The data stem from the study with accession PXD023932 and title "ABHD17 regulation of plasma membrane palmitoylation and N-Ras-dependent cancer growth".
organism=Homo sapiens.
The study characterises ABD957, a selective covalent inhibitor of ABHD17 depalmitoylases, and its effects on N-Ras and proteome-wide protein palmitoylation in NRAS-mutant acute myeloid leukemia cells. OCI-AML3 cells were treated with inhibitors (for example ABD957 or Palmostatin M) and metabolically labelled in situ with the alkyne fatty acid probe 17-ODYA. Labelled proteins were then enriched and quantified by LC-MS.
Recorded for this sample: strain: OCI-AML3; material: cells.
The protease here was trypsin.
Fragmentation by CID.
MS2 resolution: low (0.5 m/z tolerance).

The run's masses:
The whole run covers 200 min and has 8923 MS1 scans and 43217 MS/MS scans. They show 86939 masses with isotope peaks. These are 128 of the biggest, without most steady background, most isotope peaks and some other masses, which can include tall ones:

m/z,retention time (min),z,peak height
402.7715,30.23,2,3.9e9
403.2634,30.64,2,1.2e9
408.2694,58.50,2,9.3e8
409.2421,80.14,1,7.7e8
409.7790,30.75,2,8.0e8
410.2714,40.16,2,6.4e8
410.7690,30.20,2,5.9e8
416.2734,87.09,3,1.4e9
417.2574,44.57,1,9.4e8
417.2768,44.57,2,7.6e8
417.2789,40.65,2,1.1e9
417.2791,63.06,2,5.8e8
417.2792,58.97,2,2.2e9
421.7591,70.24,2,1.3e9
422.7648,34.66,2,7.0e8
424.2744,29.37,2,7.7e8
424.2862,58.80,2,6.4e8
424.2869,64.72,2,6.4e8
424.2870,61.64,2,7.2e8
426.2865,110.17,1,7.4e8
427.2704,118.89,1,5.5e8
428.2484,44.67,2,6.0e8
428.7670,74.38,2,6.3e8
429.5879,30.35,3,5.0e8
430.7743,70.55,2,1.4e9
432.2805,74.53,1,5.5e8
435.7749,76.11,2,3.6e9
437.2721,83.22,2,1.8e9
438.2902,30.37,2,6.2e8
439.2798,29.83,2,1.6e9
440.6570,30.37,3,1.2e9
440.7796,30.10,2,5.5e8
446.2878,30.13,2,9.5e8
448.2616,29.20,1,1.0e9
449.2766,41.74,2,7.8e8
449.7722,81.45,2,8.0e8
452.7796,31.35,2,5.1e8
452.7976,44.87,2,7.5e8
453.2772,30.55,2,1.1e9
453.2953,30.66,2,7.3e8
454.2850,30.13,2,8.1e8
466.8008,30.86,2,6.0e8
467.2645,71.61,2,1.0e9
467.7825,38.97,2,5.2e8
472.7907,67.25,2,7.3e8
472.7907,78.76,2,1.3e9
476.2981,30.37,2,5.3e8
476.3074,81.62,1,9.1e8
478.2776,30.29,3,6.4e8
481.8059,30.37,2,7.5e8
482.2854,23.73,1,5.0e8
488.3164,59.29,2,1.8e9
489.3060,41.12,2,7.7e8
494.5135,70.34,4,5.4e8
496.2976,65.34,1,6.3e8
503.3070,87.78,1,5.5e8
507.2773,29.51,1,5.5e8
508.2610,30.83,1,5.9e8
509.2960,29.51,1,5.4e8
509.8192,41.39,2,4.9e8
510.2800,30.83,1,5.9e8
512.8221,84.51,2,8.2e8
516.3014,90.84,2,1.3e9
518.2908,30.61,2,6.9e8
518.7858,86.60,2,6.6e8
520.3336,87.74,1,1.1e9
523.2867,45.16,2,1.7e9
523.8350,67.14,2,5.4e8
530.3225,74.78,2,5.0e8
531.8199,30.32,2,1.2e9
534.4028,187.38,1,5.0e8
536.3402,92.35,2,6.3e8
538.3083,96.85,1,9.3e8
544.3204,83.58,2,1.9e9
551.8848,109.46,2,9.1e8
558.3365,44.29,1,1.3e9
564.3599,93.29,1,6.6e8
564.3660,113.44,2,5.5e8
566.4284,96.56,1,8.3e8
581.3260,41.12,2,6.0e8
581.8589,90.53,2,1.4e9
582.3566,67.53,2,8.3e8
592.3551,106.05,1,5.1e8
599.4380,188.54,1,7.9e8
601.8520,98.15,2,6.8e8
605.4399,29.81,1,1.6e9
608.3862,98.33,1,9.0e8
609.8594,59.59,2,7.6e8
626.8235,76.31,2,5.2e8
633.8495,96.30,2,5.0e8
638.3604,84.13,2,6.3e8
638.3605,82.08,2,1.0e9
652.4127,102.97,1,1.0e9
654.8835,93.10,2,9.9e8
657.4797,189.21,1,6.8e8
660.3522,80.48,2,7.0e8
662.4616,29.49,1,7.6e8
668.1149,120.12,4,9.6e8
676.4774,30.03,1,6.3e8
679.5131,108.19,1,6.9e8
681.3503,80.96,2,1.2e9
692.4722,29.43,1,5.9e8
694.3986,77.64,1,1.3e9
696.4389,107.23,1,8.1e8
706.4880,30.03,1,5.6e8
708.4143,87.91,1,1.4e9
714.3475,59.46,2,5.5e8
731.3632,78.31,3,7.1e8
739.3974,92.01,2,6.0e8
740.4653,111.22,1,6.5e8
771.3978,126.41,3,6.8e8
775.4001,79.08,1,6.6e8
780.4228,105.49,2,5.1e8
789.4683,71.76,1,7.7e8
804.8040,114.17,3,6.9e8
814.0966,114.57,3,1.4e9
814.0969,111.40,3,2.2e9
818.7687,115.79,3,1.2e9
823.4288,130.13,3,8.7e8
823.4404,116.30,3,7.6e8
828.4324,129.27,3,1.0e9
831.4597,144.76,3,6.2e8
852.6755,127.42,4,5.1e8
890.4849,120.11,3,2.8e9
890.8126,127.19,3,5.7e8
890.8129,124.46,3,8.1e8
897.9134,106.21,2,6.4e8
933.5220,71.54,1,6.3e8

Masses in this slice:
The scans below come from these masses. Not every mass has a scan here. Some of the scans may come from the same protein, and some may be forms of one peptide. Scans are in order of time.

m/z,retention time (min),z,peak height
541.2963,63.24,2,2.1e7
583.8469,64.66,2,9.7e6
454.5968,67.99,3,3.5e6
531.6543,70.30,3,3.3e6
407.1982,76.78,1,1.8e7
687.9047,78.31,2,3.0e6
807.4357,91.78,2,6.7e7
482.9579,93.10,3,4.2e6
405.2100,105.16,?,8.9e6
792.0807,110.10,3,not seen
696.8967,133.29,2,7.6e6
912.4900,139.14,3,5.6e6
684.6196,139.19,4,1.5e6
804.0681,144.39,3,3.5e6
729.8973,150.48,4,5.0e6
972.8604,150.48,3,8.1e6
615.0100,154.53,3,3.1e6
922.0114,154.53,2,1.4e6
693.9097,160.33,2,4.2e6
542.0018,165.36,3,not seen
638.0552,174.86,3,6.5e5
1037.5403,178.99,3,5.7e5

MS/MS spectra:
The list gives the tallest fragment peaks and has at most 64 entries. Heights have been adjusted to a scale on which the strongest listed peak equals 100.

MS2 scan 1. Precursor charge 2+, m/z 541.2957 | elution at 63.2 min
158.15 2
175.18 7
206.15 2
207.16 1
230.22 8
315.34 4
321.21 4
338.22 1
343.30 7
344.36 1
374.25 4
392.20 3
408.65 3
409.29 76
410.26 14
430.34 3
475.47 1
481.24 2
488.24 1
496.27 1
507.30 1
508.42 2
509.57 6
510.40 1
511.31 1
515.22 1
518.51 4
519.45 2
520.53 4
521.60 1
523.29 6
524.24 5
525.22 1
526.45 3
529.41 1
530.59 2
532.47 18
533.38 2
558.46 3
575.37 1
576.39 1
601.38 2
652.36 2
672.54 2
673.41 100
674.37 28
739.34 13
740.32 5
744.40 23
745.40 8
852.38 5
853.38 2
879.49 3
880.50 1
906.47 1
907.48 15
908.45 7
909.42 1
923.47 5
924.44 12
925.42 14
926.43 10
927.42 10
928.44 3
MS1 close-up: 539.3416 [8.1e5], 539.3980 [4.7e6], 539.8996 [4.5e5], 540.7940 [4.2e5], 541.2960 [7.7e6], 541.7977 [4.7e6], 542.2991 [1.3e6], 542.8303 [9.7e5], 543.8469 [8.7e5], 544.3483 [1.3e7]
Labelled peaks:
- y_1, 175.18
- y_3, 409.29
- y_6, 739.34
- b_1, 343.30
- b_2, 430.34
- b_3, 558.46
- b_4, 673.41
- b_5, 744.40
- b_6, 907.48
- y_2-17, 321.21
- y_3-17, 392.20
- a_1, 315.34
- a_6, 879.49
- precursor-18^2, 532.47
- y_3 isotope, 410.26
- b_4 isotope, 674.37
- y_6 isotope, 740.32
- b_5 isotope, 745.40
- b_6 isotope, 908.45
ID: [TMT6plex]-LSQDAYR
Assignment confidence: 0.99
Source protein: Putative neutrophil cytosol factor 1B (NCF1B, A6NI72) (or a close relative)

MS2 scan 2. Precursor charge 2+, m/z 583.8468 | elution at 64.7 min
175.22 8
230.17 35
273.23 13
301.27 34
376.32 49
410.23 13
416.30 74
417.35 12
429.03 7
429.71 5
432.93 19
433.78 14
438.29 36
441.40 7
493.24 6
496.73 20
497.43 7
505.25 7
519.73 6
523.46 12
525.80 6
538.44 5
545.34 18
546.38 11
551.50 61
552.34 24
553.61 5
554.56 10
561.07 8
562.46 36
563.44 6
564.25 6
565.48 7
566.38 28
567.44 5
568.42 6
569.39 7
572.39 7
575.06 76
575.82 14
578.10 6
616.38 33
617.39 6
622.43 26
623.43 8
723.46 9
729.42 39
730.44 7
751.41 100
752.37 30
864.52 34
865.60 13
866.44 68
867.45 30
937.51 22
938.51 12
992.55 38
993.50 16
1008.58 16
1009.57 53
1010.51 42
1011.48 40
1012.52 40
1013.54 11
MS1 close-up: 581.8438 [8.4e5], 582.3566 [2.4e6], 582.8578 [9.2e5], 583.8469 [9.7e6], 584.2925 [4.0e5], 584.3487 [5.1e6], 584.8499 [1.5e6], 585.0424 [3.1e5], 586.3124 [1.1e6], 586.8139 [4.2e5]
Labelled peaks:
- y_1, 175.22
- y_3, 416.30
- y_4, 545.34
- y_5, 616.38
- y_6, 729.42
- y_7, 866.44
- b_1, 301.27
- b_2, 438.29
- b_3, 551.50
- b_4, 622.43
- b_5, 751.41
- b_5^2, 376.32
- b_6, 864.52
- b_6^2, 432.93
- b_7, 992.55
- a_1, 273.23
- a_2, 410.23
- a_3, 523.46
- a_5, 723.46
- precursor-18^2, 575.06
- y_3 isotope, 417.35
- b_3 isotope, 552.34
- y_5 isotope, 617.39
- b_4 isotope, 623.43
- y_6 isotope, 730.44
- b_5 isotope, 752.37
- b_6 isotope, 865.60
- y_7 isotope, 867.45
- b_7 isotope, 993.50
ID: [TMT6plex]-AHLAELQR
Assignment confidence: 0.99
Source protein: Unconventional myosin-Ig (MYO1G, B0I1T2)

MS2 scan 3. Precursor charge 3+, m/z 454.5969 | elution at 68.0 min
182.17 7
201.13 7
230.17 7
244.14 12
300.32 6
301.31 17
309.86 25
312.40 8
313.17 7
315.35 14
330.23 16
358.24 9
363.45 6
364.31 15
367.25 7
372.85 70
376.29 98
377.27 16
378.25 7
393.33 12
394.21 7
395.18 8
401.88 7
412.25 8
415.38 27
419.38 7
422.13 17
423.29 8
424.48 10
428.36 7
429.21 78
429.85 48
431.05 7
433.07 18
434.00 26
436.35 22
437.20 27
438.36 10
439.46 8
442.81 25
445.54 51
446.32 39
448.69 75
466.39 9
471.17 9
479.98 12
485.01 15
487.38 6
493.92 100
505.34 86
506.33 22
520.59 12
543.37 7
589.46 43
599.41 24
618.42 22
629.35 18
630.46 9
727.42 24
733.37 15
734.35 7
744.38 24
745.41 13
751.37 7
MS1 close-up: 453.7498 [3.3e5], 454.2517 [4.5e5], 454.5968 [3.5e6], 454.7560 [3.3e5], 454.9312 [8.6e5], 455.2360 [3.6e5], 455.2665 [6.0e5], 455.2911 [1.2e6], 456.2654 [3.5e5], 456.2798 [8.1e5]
Labelled peaks:
- y_1, 376.29
- y_2, 505.34
- y_3, 618.42
- y_3^2, 309.86
- y_4, 733.37
- y_4^2, 367.25
- b_2, 415.38
- b_4, 629.35
- b_4^2, 315.35
- b_5, 744.38
- b_5^2, 372.85
- b_6^2, 429.21
- b_7^2, 493.92
- y_2-18, 487.38
- a_1, 330.23
- b_1 or y_1-18, 358.24
- precursor-18^3, 448.69
- y_1 isotope, 377.27
- y_2 isotope, 506.33
- b_4 isotope, 630.46
- y_4 isotope, 734.35
- b_5 isotope, 745.41
ID: [TMT6plex]-QGVDDIEK[TMT6plex]
Assignment confidence: 0.99
Source protein: Microtubule-associated protein 1B (MAP1B, P46821)

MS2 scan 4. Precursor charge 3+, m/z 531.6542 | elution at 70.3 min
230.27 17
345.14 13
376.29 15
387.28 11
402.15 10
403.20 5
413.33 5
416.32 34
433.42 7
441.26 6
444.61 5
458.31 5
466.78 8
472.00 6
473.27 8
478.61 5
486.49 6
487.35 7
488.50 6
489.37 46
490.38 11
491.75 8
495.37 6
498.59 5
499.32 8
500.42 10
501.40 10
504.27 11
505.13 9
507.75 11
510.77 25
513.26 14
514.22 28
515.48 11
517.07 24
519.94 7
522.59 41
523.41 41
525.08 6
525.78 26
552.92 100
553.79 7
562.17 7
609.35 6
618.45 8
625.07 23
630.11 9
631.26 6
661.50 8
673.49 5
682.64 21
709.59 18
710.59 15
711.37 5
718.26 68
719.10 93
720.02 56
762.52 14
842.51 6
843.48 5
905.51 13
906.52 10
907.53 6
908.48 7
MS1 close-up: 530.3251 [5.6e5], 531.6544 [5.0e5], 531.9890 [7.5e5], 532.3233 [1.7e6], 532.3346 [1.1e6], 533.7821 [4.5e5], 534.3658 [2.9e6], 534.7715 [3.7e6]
Labelled peaks:
- y_1, 376.29
- y_2, 489.37
- y_4, 661.50
- y_5, 762.52
- y_7^2, 625.07
- b_1, 345.14
- b_3^2, 416.32
- b_4^2, 466.78
- b_5^2, 495.37
- b_6^2, 552.92
- b_7^2, 609.35
- precursor-18^3, 525.78
- y_2 isotope, 490.38
ID: [TMT6plex]-DK[TMT6plex]ETGDIK[TMT6plex]
Assignment confidence: 0.99
Source protein: Squalene monooxygenase (SQLE, Q14534)

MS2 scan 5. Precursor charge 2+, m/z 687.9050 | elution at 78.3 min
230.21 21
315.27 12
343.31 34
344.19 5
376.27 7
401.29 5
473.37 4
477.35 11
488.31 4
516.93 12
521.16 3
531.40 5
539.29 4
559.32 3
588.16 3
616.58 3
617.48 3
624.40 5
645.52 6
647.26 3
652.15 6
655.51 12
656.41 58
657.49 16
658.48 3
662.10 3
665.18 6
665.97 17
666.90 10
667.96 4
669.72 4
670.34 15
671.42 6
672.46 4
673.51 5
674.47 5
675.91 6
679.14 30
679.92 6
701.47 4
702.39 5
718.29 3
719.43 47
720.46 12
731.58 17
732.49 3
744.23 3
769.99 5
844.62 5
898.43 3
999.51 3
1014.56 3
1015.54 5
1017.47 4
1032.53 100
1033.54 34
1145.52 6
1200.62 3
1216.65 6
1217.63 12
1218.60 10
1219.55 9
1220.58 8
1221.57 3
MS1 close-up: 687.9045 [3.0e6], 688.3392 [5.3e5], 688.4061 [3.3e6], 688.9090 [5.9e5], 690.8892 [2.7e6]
Labelled peaks:
- y_1, 376.27
- y_2, 477.35
- y_4, 719.43
- y_7, 1032.53
- y_7^2, 516.93
- b_1, 343.31
- b_4, 656.41
- b_6, 898.43
- b_7, 999.51
- y_4-18, 701.47
- y_4-17, 702.39
- y_7-18, 1014.56
- y_7-17, 1015.54
- a_1, 315.27
- precursor-18^2, 679.14
- b_4 isotope, 657.49
- y_4 isotope, 720.46
- y_7 isotope, 1033.54
ID: [TMT6plex]-LPTDNQTK[TMT6plex]
Assignment confidence: 0.95
Source protein: Putative neutrophil cytosol factor 1B (NCF1B, A6NI72) (or a close relative)

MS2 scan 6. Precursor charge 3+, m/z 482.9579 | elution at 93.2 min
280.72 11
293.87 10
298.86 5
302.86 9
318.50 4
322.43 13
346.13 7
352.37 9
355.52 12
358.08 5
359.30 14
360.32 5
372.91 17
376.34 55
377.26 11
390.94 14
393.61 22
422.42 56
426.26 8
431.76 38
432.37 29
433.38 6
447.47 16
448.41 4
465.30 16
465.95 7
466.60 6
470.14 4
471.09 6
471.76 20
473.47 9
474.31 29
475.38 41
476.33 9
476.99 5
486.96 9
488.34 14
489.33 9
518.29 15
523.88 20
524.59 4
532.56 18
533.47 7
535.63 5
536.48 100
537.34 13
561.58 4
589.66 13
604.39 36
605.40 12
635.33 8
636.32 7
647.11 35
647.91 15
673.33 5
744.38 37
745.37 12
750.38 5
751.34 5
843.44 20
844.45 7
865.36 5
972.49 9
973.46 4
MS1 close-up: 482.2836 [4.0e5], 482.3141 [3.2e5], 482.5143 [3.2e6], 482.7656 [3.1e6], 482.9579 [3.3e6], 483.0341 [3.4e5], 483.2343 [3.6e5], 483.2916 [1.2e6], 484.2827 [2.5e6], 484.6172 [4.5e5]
Labelled peaks:
- y_1, 376.34
- y_3, 604.39
- y_3^2, 302.86
- y_4^2, 352.37
- y_7^2, 524.59
- b_5, 744.38
- b_5^2, 372.91
- b_6, 843.44
- b_6^2, 422.42
- b_8^2, 536.48
- y_1-17, 359.30
- y_1-17 isotope, 360.32
- y_1 isotope, 377.26
- y_3 isotope, 605.40
- b_5 isotope, 745.37
- b_6 isotope, 844.45
ID: [TMT6plex]-GITENVLDK[TMT6plex]
Assignment confidence: 0.95
Source protein: N-acetyltaurine hydrolase (PTER, Q96BW5)

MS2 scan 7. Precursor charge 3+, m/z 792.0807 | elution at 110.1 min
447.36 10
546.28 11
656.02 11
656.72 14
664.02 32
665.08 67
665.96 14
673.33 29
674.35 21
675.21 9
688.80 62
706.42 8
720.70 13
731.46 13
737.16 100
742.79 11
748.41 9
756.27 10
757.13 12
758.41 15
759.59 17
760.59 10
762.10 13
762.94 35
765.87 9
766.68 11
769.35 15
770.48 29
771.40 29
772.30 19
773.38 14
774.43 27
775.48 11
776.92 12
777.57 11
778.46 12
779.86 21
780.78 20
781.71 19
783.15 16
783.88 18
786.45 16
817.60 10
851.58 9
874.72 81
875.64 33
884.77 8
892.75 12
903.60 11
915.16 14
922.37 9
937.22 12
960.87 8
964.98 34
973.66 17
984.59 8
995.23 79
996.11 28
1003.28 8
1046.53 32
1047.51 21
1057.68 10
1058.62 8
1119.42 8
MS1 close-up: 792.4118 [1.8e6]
Labelled peaks:
- y_4, 447.36
- y_5, 546.28
- y_12^2, 665.08
- y_15^2, 851.58
- b_4, 673.33
- b_5, 786.45
- b_7, 1046.53
- b_11^2, 737.16
- b_14^2, 915.16
- b_5-17, 769.35
- y_17^2 or b_15^2, 964.98
- b_7 isotope, 1047.51
ID: [TMT6plex]-SEVQIPYPLSENNQVQSGR
Assignment confidence: 0.90
Source protein: Squalene monooxygenase (SQLE, Q14534)

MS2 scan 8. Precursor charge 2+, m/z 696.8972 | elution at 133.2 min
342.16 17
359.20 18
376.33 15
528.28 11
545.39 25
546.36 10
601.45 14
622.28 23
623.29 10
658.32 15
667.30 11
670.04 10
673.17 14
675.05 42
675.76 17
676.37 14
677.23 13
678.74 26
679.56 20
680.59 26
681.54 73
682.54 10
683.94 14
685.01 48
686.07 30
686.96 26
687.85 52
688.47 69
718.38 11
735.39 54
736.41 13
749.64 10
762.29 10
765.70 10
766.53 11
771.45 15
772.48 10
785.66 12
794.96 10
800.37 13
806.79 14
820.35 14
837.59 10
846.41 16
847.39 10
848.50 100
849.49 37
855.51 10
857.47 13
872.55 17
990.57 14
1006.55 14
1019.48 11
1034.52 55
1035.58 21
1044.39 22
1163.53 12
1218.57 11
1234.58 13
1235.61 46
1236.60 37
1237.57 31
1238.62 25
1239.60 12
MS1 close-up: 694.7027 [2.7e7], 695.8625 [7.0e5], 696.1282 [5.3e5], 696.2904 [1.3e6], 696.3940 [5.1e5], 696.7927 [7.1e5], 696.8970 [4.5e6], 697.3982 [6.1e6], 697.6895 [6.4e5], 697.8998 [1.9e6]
Labelled peaks:
- y_3, 359.20
- y_5, 658.32
- y_6, 771.45
- y_7, 872.55
- y_8, 1019.48
- b_4, 622.28
- b_5, 735.39
- b_6, 848.50
- b_7, 1034.52
- b_9, 1218.57
- y_3-17, 342.16
- y_4-17, 528.28
- a_7, 1006.55
- precursor-18^2, 687.85
- b_4 isotope, 623.29
- b_5 isotope, 736.41
- y_6 isotope, 772.48
- b_6 isotope, 849.49
- b_7 isotope, 1035.58
ID: [TMT6plex]-GSFTLLWPSR
Assignment confidence: 0.99
Source protein: Unconventional myosin-Ig (MYO1G, B0I1T2)

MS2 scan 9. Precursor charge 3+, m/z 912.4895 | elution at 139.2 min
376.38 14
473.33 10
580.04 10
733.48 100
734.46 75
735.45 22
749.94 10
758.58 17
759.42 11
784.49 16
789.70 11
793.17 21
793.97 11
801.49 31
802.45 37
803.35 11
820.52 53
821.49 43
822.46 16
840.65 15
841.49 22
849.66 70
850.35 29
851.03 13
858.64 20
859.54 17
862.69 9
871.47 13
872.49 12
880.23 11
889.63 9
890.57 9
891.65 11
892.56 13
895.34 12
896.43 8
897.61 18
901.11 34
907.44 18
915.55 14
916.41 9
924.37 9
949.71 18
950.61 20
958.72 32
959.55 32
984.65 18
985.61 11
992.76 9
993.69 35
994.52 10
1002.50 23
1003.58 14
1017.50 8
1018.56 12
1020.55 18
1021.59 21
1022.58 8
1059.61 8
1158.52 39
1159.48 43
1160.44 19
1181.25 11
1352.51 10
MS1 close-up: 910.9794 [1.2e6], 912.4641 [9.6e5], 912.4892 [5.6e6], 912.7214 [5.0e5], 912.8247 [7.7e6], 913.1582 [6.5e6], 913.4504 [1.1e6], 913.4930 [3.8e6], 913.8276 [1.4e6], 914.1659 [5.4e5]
Labelled peaks:
- y_1, 376.38
- y_4, 733.48
- y_5, 820.52
- y_6, 907.44
- y_7, 1020.55
- y_13^2, 789.70
- y_18^2, 1017.50
- b_5, 801.49
- b_7, 1002.50
- b_8, 1059.61
- b_9, 1158.52
- b_13^2, 758.58
- b_17^2, 958.72
- b_15-18^2, 849.66
- b_17-18^2, 949.71
- b_15^2 or y_15-18^2, 858.64
ID: [TMT6plex]-VEDEVNSGVGQDGSLLSSPFLK[TMT6plex]
Assignment confidence: 0.99
Source protein: SLC35A4 upstream open reading frame protein (SLC35A4, L0R6Q1)

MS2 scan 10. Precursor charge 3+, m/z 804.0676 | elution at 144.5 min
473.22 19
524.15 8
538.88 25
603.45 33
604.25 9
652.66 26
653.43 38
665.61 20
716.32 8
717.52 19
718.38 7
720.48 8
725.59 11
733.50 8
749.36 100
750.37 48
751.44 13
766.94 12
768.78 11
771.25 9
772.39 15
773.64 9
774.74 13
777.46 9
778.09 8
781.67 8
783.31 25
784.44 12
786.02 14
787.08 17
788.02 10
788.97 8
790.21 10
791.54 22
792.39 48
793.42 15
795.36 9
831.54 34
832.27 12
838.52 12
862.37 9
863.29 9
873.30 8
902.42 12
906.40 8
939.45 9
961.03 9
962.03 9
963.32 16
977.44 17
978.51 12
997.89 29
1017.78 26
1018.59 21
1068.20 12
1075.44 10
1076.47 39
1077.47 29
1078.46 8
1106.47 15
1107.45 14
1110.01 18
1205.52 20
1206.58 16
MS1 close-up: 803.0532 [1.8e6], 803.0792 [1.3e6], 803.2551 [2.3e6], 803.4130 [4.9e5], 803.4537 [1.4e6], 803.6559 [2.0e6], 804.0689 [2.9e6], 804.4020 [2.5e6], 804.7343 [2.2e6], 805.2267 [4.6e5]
Labelled peaks:
- y_4, 524.15
- y_6, 749.36
- y_7, 862.37
- y_8, 977.44
- y_9, 1106.47
- b_4, 720.48
- b_6, 906.40
- b_7, 963.32
- b_8, 1076.47
- b_11^2, 717.52
- b_12^2, 774.74
- b_13^2, 831.54
- b_17^2, 1068.20
- y_10^2 or b_9^2, 603.45
- y_10 or b_9, 1205.52
- y_6 isotope, 750.37
- y_8 isotope, 978.51
- b_8 isotope, 1077.47
ID: [TMT6plex]-VMEMADGIEVEDLPQFTTR
Assignment confidence: 0.99
Source protein: CDKN2AIP N-terminal-like protein (CDKN2AIPNL, Q96HQ2)

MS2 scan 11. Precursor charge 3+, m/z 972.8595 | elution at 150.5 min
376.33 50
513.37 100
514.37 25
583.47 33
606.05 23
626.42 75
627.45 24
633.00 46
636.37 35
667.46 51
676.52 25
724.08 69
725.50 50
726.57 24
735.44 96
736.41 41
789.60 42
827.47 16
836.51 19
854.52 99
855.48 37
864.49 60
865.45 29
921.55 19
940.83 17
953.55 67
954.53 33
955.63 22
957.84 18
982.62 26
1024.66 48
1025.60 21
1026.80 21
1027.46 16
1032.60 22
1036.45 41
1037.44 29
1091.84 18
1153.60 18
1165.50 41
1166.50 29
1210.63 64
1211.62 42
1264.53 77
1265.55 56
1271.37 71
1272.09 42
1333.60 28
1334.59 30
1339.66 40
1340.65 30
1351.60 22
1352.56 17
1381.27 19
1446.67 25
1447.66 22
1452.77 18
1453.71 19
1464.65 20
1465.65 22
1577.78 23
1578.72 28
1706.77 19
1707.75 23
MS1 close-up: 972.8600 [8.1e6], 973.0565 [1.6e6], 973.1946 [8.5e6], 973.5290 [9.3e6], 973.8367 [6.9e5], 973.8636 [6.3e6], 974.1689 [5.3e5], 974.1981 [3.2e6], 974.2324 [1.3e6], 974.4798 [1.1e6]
Labelled peaks:
- y_1, 376.33
- y_2, 513.37
- y_3, 626.42
- y_4, 725.50
- y_5, 854.52
- y_6, 953.55
- y_7, 1024.66
- y_8, 1153.60
- y_9, 1210.63
- y_9^2, 606.05
- y_10, 1339.66
- y_11, 1452.77
- y_13^2, 827.47
- y_17^2, 1027.46
- y_18^2, 1091.84
- b_4, 636.37
- b_5, 735.44
- b_6, 864.49
- b_7, 921.55
- b_8, 1036.45
- b_9, 1165.50
- b_10, 1264.53
- b_11, 1351.60
- b_11^2, 676.52
- b_12, 1464.65
- b_13, 1577.78
- b_13^2, 789.60
- b_14, 1706.77
- b_17^2, 982.62
- b_22^2, 1271.37
- b_11-18, 1333.60
- b_11-18^2, 667.46
- b_12-18^2, 724.08
- y_5-18 or a_6, 836.51
- y_2 isotope, 514.37
- y_3 isotope, 627.45
- y_4 isotope, 726.57
- b_5 isotope, 736.41
- y_5 isotope, 855.48
- b_6 isotope, 865.45
- y_6 isotope, 954.53
- y_7 isotope, 1025.60
- b_8 isotope, 1037.44
- b_9 isotope, 1166.50
- y_9 isotope, 1211.62
- b_10 isotope, 1265.55
- y_10 isotope, 1340.65
- b_11 isotope, 1352.56
- y_11 isotope, 1453.71
- b_12 isotope, 1465.65
- b_13 isotope, 1578.72
- b_14 isotope, 1707.75
ID: [TMT6plex]-AYTAVEGDEVSLLEGEAVEVIHK[TMT6plex]
Assignment confidence: 0.99
Source protein: Putative neutrophil cytosol factor 1B (NCF1B, A6NI72) (or a close relative)

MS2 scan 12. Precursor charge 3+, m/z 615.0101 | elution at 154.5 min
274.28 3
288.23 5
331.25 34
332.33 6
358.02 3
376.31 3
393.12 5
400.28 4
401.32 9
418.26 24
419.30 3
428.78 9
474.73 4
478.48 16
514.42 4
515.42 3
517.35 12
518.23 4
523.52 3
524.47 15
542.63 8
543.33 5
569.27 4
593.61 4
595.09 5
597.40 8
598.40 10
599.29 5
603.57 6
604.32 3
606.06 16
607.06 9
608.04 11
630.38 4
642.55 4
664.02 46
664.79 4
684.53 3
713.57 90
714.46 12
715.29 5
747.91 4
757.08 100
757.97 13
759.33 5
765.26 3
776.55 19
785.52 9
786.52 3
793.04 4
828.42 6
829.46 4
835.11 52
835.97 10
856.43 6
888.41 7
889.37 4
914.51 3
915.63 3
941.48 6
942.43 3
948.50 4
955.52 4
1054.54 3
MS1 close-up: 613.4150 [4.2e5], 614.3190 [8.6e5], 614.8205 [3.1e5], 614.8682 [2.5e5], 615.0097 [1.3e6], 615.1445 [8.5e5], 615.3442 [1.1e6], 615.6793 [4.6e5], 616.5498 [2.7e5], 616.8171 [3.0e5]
Labelled peaks:
- y_2, 274.28
- y_3, 331.25
- y_4, 418.26
- y_5, 517.35
- y_6, 630.38
- b_8, 856.43
- b_8^2, 428.78
- b_9, 955.52
- b_9^2, 478.48
- b_10^2, 542.63
- b_12^2, 664.02
- b_13^2, 713.57
- b_14^2, 757.08
- b_16^2, 835.11
- y_4-18, 400.28
- y_4-17, 401.32
- b_11-18^2, 598.40
- b_15-18^2, 776.55
- b_7 or b_15^2, 785.52
- y_4 isotope, 419.30
- y_5 isotope, 518.23
ID: [TMT6plex]-VGGEAAAAVEELVSGVR
Assignment confidence: 0.99
Source protein: CDKN2AIP N-terminal-like protein (CDKN2AIPNL, Q96HQ2)

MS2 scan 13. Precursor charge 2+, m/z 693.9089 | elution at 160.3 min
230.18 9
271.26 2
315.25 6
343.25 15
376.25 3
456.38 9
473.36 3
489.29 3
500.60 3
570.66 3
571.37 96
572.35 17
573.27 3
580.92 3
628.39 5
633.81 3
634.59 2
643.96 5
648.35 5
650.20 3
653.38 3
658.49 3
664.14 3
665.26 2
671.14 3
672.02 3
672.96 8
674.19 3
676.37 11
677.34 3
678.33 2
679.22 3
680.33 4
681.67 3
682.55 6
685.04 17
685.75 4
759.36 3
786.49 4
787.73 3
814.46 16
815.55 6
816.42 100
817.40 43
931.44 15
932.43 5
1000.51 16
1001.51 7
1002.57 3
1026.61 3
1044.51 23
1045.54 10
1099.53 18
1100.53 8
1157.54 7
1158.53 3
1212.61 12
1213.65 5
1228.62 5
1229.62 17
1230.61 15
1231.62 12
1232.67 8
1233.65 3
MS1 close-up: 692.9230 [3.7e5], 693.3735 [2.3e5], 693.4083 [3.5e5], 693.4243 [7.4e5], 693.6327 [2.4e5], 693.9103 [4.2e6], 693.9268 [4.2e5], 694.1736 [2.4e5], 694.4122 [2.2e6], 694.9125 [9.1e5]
Labelled peaks:
- y_5, 759.36
- y_6, 816.42
- y_7, 931.44
- y_8, 1044.51
- b_1, 343.25
- b_2, 456.38
- b_3, 571.37
- b_4, 628.39
- b_5, 814.46
- b_6, 1000.51
- b_7, 1099.53
- b_8, 1212.61
- y_8-18, 1026.61
- a_1, 315.25
- a_5, 786.49
- precursor-18^2, 685.04
- b_3 isotope, 572.35
- b_5 isotope, 815.55
- y_6 isotope, 817.40
- y_7 isotope, 932.43
- b_6 isotope, 1001.51
- y_8 isotope, 1045.54
- b_7 isotope, 1100.53
- b_8 isotope, 1213.65
ID: [TMT6plex]-LLDGWWVIR
Assignment confidence: 0.99
Source protein: Putative neutrophil cytosol factor 1B (NCF1B, A6NI72) (or a close relative)

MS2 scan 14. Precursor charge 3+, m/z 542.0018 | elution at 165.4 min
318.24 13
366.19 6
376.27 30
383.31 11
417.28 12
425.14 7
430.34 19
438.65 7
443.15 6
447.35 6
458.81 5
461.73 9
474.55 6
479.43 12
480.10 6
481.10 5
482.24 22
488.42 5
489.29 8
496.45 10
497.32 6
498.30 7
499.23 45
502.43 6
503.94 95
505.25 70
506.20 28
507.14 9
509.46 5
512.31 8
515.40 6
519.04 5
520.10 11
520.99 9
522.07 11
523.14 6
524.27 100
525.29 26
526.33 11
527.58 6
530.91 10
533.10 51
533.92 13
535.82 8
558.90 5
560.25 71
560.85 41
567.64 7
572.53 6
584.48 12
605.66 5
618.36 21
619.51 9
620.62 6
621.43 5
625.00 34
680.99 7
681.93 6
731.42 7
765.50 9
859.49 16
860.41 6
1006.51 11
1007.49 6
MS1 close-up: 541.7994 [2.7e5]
Labelled peaks:
- y_1, 376.27
- y_2, 505.25
- y_3, 618.36
- y_4, 765.50
- y_4^2, 383.31
- y_5^2, 447.35
- b_4, 584.48
- b_5, 731.42
- b_5^2, 366.19
- b_6, 859.49
- b_6^2, 430.34
- b_7, 1006.51
- b_7^2, 503.94
- b_8^2, 560.25
- b_9^2, 625.00
- y_2 isotope, 506.20
- y_3 isotope, 619.51
- b_6 isotope, 860.41
- b_7 isotope, 1007.49
ID: [TMT6plex]-LAAVFQFIEK[TMT6plex]
Assignment confidence: 0.99
Source protein: Phospholipid-transporting ATPase IF (ATP11B, Q9Y2G3)

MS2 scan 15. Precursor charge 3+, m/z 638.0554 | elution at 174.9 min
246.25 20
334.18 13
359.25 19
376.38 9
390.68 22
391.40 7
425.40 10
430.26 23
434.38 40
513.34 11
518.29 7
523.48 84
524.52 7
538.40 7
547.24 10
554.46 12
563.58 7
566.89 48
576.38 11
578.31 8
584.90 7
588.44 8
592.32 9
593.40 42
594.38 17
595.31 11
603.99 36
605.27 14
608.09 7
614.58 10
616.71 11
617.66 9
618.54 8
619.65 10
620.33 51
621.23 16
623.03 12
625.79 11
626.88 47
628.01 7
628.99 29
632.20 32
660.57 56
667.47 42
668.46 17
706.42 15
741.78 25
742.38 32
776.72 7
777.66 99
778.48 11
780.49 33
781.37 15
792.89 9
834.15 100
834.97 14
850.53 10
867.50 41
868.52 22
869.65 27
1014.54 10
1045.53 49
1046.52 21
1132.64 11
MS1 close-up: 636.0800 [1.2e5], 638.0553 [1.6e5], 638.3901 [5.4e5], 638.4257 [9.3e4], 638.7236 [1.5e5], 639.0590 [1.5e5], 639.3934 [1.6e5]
Labelled peaks:
- y_2, 246.25
- y_3, 359.25
- y_4, 430.26
- y_5, 593.40
- y_6, 706.42
- y_9, 1045.53
- y_9^2, 523.48
- y_10, 1132.64
- y_10^2, 566.89
- b_4, 554.46
- b_5, 667.47
- b_6, 780.49
- b_7, 867.50
- b_9^2, 547.24
- b_10^2, 603.99
- b_11^2, 660.57
- b_12^2, 742.38
- b_13^2, 777.66
- b_14^2, 834.15
- b_15^2, 869.65
- b_9-18^2, 538.40
- precursor-18^3, 632.20
- y_5 isotope, 594.38
- b_5 isotope, 668.46
- b_6 isotope, 781.37
- b_7 isotope, 868.52
- y_9 isotope, 1046.52
ID: [TMT6plex]-GVPALLSPELLYALAR
Assignment confidence: 0.99
Source protein: Fucose mutarotase (FUOM, A2VDF0)

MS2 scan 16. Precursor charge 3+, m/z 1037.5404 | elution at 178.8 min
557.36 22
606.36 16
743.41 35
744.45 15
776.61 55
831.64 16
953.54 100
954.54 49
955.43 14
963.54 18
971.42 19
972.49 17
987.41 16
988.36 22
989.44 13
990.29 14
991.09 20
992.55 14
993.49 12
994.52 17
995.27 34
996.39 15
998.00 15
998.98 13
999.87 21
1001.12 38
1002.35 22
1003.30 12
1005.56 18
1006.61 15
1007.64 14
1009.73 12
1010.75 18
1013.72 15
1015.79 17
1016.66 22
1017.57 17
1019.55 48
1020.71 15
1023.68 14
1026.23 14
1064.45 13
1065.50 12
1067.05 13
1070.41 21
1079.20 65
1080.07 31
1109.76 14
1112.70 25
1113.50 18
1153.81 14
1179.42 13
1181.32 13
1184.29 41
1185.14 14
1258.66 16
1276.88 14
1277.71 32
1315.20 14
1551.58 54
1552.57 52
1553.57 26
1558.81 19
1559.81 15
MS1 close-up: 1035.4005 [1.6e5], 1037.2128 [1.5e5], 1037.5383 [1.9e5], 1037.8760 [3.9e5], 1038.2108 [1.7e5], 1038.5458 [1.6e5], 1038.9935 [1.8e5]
Labelled peaks:
- y_7, 963.54
- y_8, 1064.45
- y_9, 1179.42
- y_12, 1551.58
- y_12^2, 776.61
- y_18^2, 1079.20
- y_20^2, 1184.29
- b_3, 557.36
- b_4, 743.41
- b_6, 953.54
- b_12, 1558.81
- b_16^2, 1023.68
- b_4 isotope, 744.45
- b_6 isotope, 954.54
- y_12 isotope, 1552.57
- b_12 isotope, 1559.81
ID: [TMT6plex]-DLVWPLPPAVLQPFQDTC[Carbamidomethyl]HALFC[Carbamidomethyl]R as its M+1 isotope
Assignment confidence: 0.90
Source protein: Unconventional myosin-Ig (MYO1G, B0I1T2)

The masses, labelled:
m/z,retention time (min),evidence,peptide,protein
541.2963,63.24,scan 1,[TMT6plex]-LSQDAYR,NCF1B (or a close relative)
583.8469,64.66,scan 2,[TMT6plex]-AHLAELQR,MYO1G
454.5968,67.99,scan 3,[TMT6plex]-QGVDDIEK[TMT6plex],MAP1B
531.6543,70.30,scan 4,[TMT6plex]-DK[TMT6plex]ETGDIK[TMT6plex],SQLE
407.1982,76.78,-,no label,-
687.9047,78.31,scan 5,[TMT6plex]-LPTDNQTK[TMT6plex],NCF1B (or a close relative)
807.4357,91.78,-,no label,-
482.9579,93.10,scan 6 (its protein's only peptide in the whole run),[TMT6plex]-GITENVLDK[TMT6plex],PTER (rests on one peptide)
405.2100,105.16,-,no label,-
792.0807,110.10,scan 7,[TMT6plex]-SEVQIPYPLSENNQVQSGR,SQLE
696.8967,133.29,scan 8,[TMT6plex]-GSFTLLWPSR,MYO1G
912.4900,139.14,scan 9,[TMT6plex]-VEDEVNSGVGQDGSLLSSPFLK[TMT6plex],SLC35A4
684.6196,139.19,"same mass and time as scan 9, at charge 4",[TMT6plex]-VEDEVNSGVGQDGSLLSSPFLK[TMT6plex],SLC35A4
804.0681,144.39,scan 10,[TMT6plex]-VMEMADGIEVEDLPQFTTR,CDKN2AIPNL
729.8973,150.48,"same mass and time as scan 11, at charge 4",[TMT6plex]-AYTAVEGDEVSLLEGEAVEVIHK[TMT6plex],NCF1B (or a close relative)
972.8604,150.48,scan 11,[TMT6plex]-AYTAVEGDEVSLLEGEAVEVIHK[TMT6plex],NCF1B (or a close relative)
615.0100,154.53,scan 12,[TMT6plex]-VGGEAAAAVEELVSGVR,CDKN2AIPNL
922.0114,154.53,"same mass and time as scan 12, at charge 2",[TMT6plex]-VGGEAAAAVEELVSGVR,CDKN2AIPNL
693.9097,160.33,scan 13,[TMT6plex]-LLDGWWVIR,NCF1B (or a close relative)
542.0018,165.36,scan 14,[TMT6plex]-LAAVFQFIEK[TMT6plex],ATP11B
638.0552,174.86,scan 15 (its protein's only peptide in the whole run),[TMT6plex]-GVPALLSPELLYALAR,FUOM (rests on one peptide)
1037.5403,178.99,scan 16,[TMT6plex]-DLVWPLPPAVLQPFQDTC[Carbamidomethyl]HALFC[Carbamidomethyl]R as its M+1 isotope,MYO1G

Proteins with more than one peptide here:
- Scans 1, 5, 11 and 13: 4 peptides of Putative neutrophil cytosol factor 1B (NCF1B, A6NI72). These scans cover residues 128-135, 237-268 and 320-326 of its 391 residues. Each could also come from a close relative.
- Scans 2, 8 and 16: 3 peptides of Unconventional myosin-Ig (MYO1G, B0I1T2). These scans cover residues 750-757, 771-794 and 1009-1018 of its 1018 residues.
- Scans 4 and 7: 2 peptides of Squalene monooxygenase (SQLE, Q14534). These scans cover residues 204-222 and 267-274 of its 574 residues.
- Scans 10 and 12: 2 peptides of CDKN2AIP N-terminal-like protein (CDKN2AIPNL, Q96HQ2). These scans cover residues 2-18 and 89-107 of its 116 residues.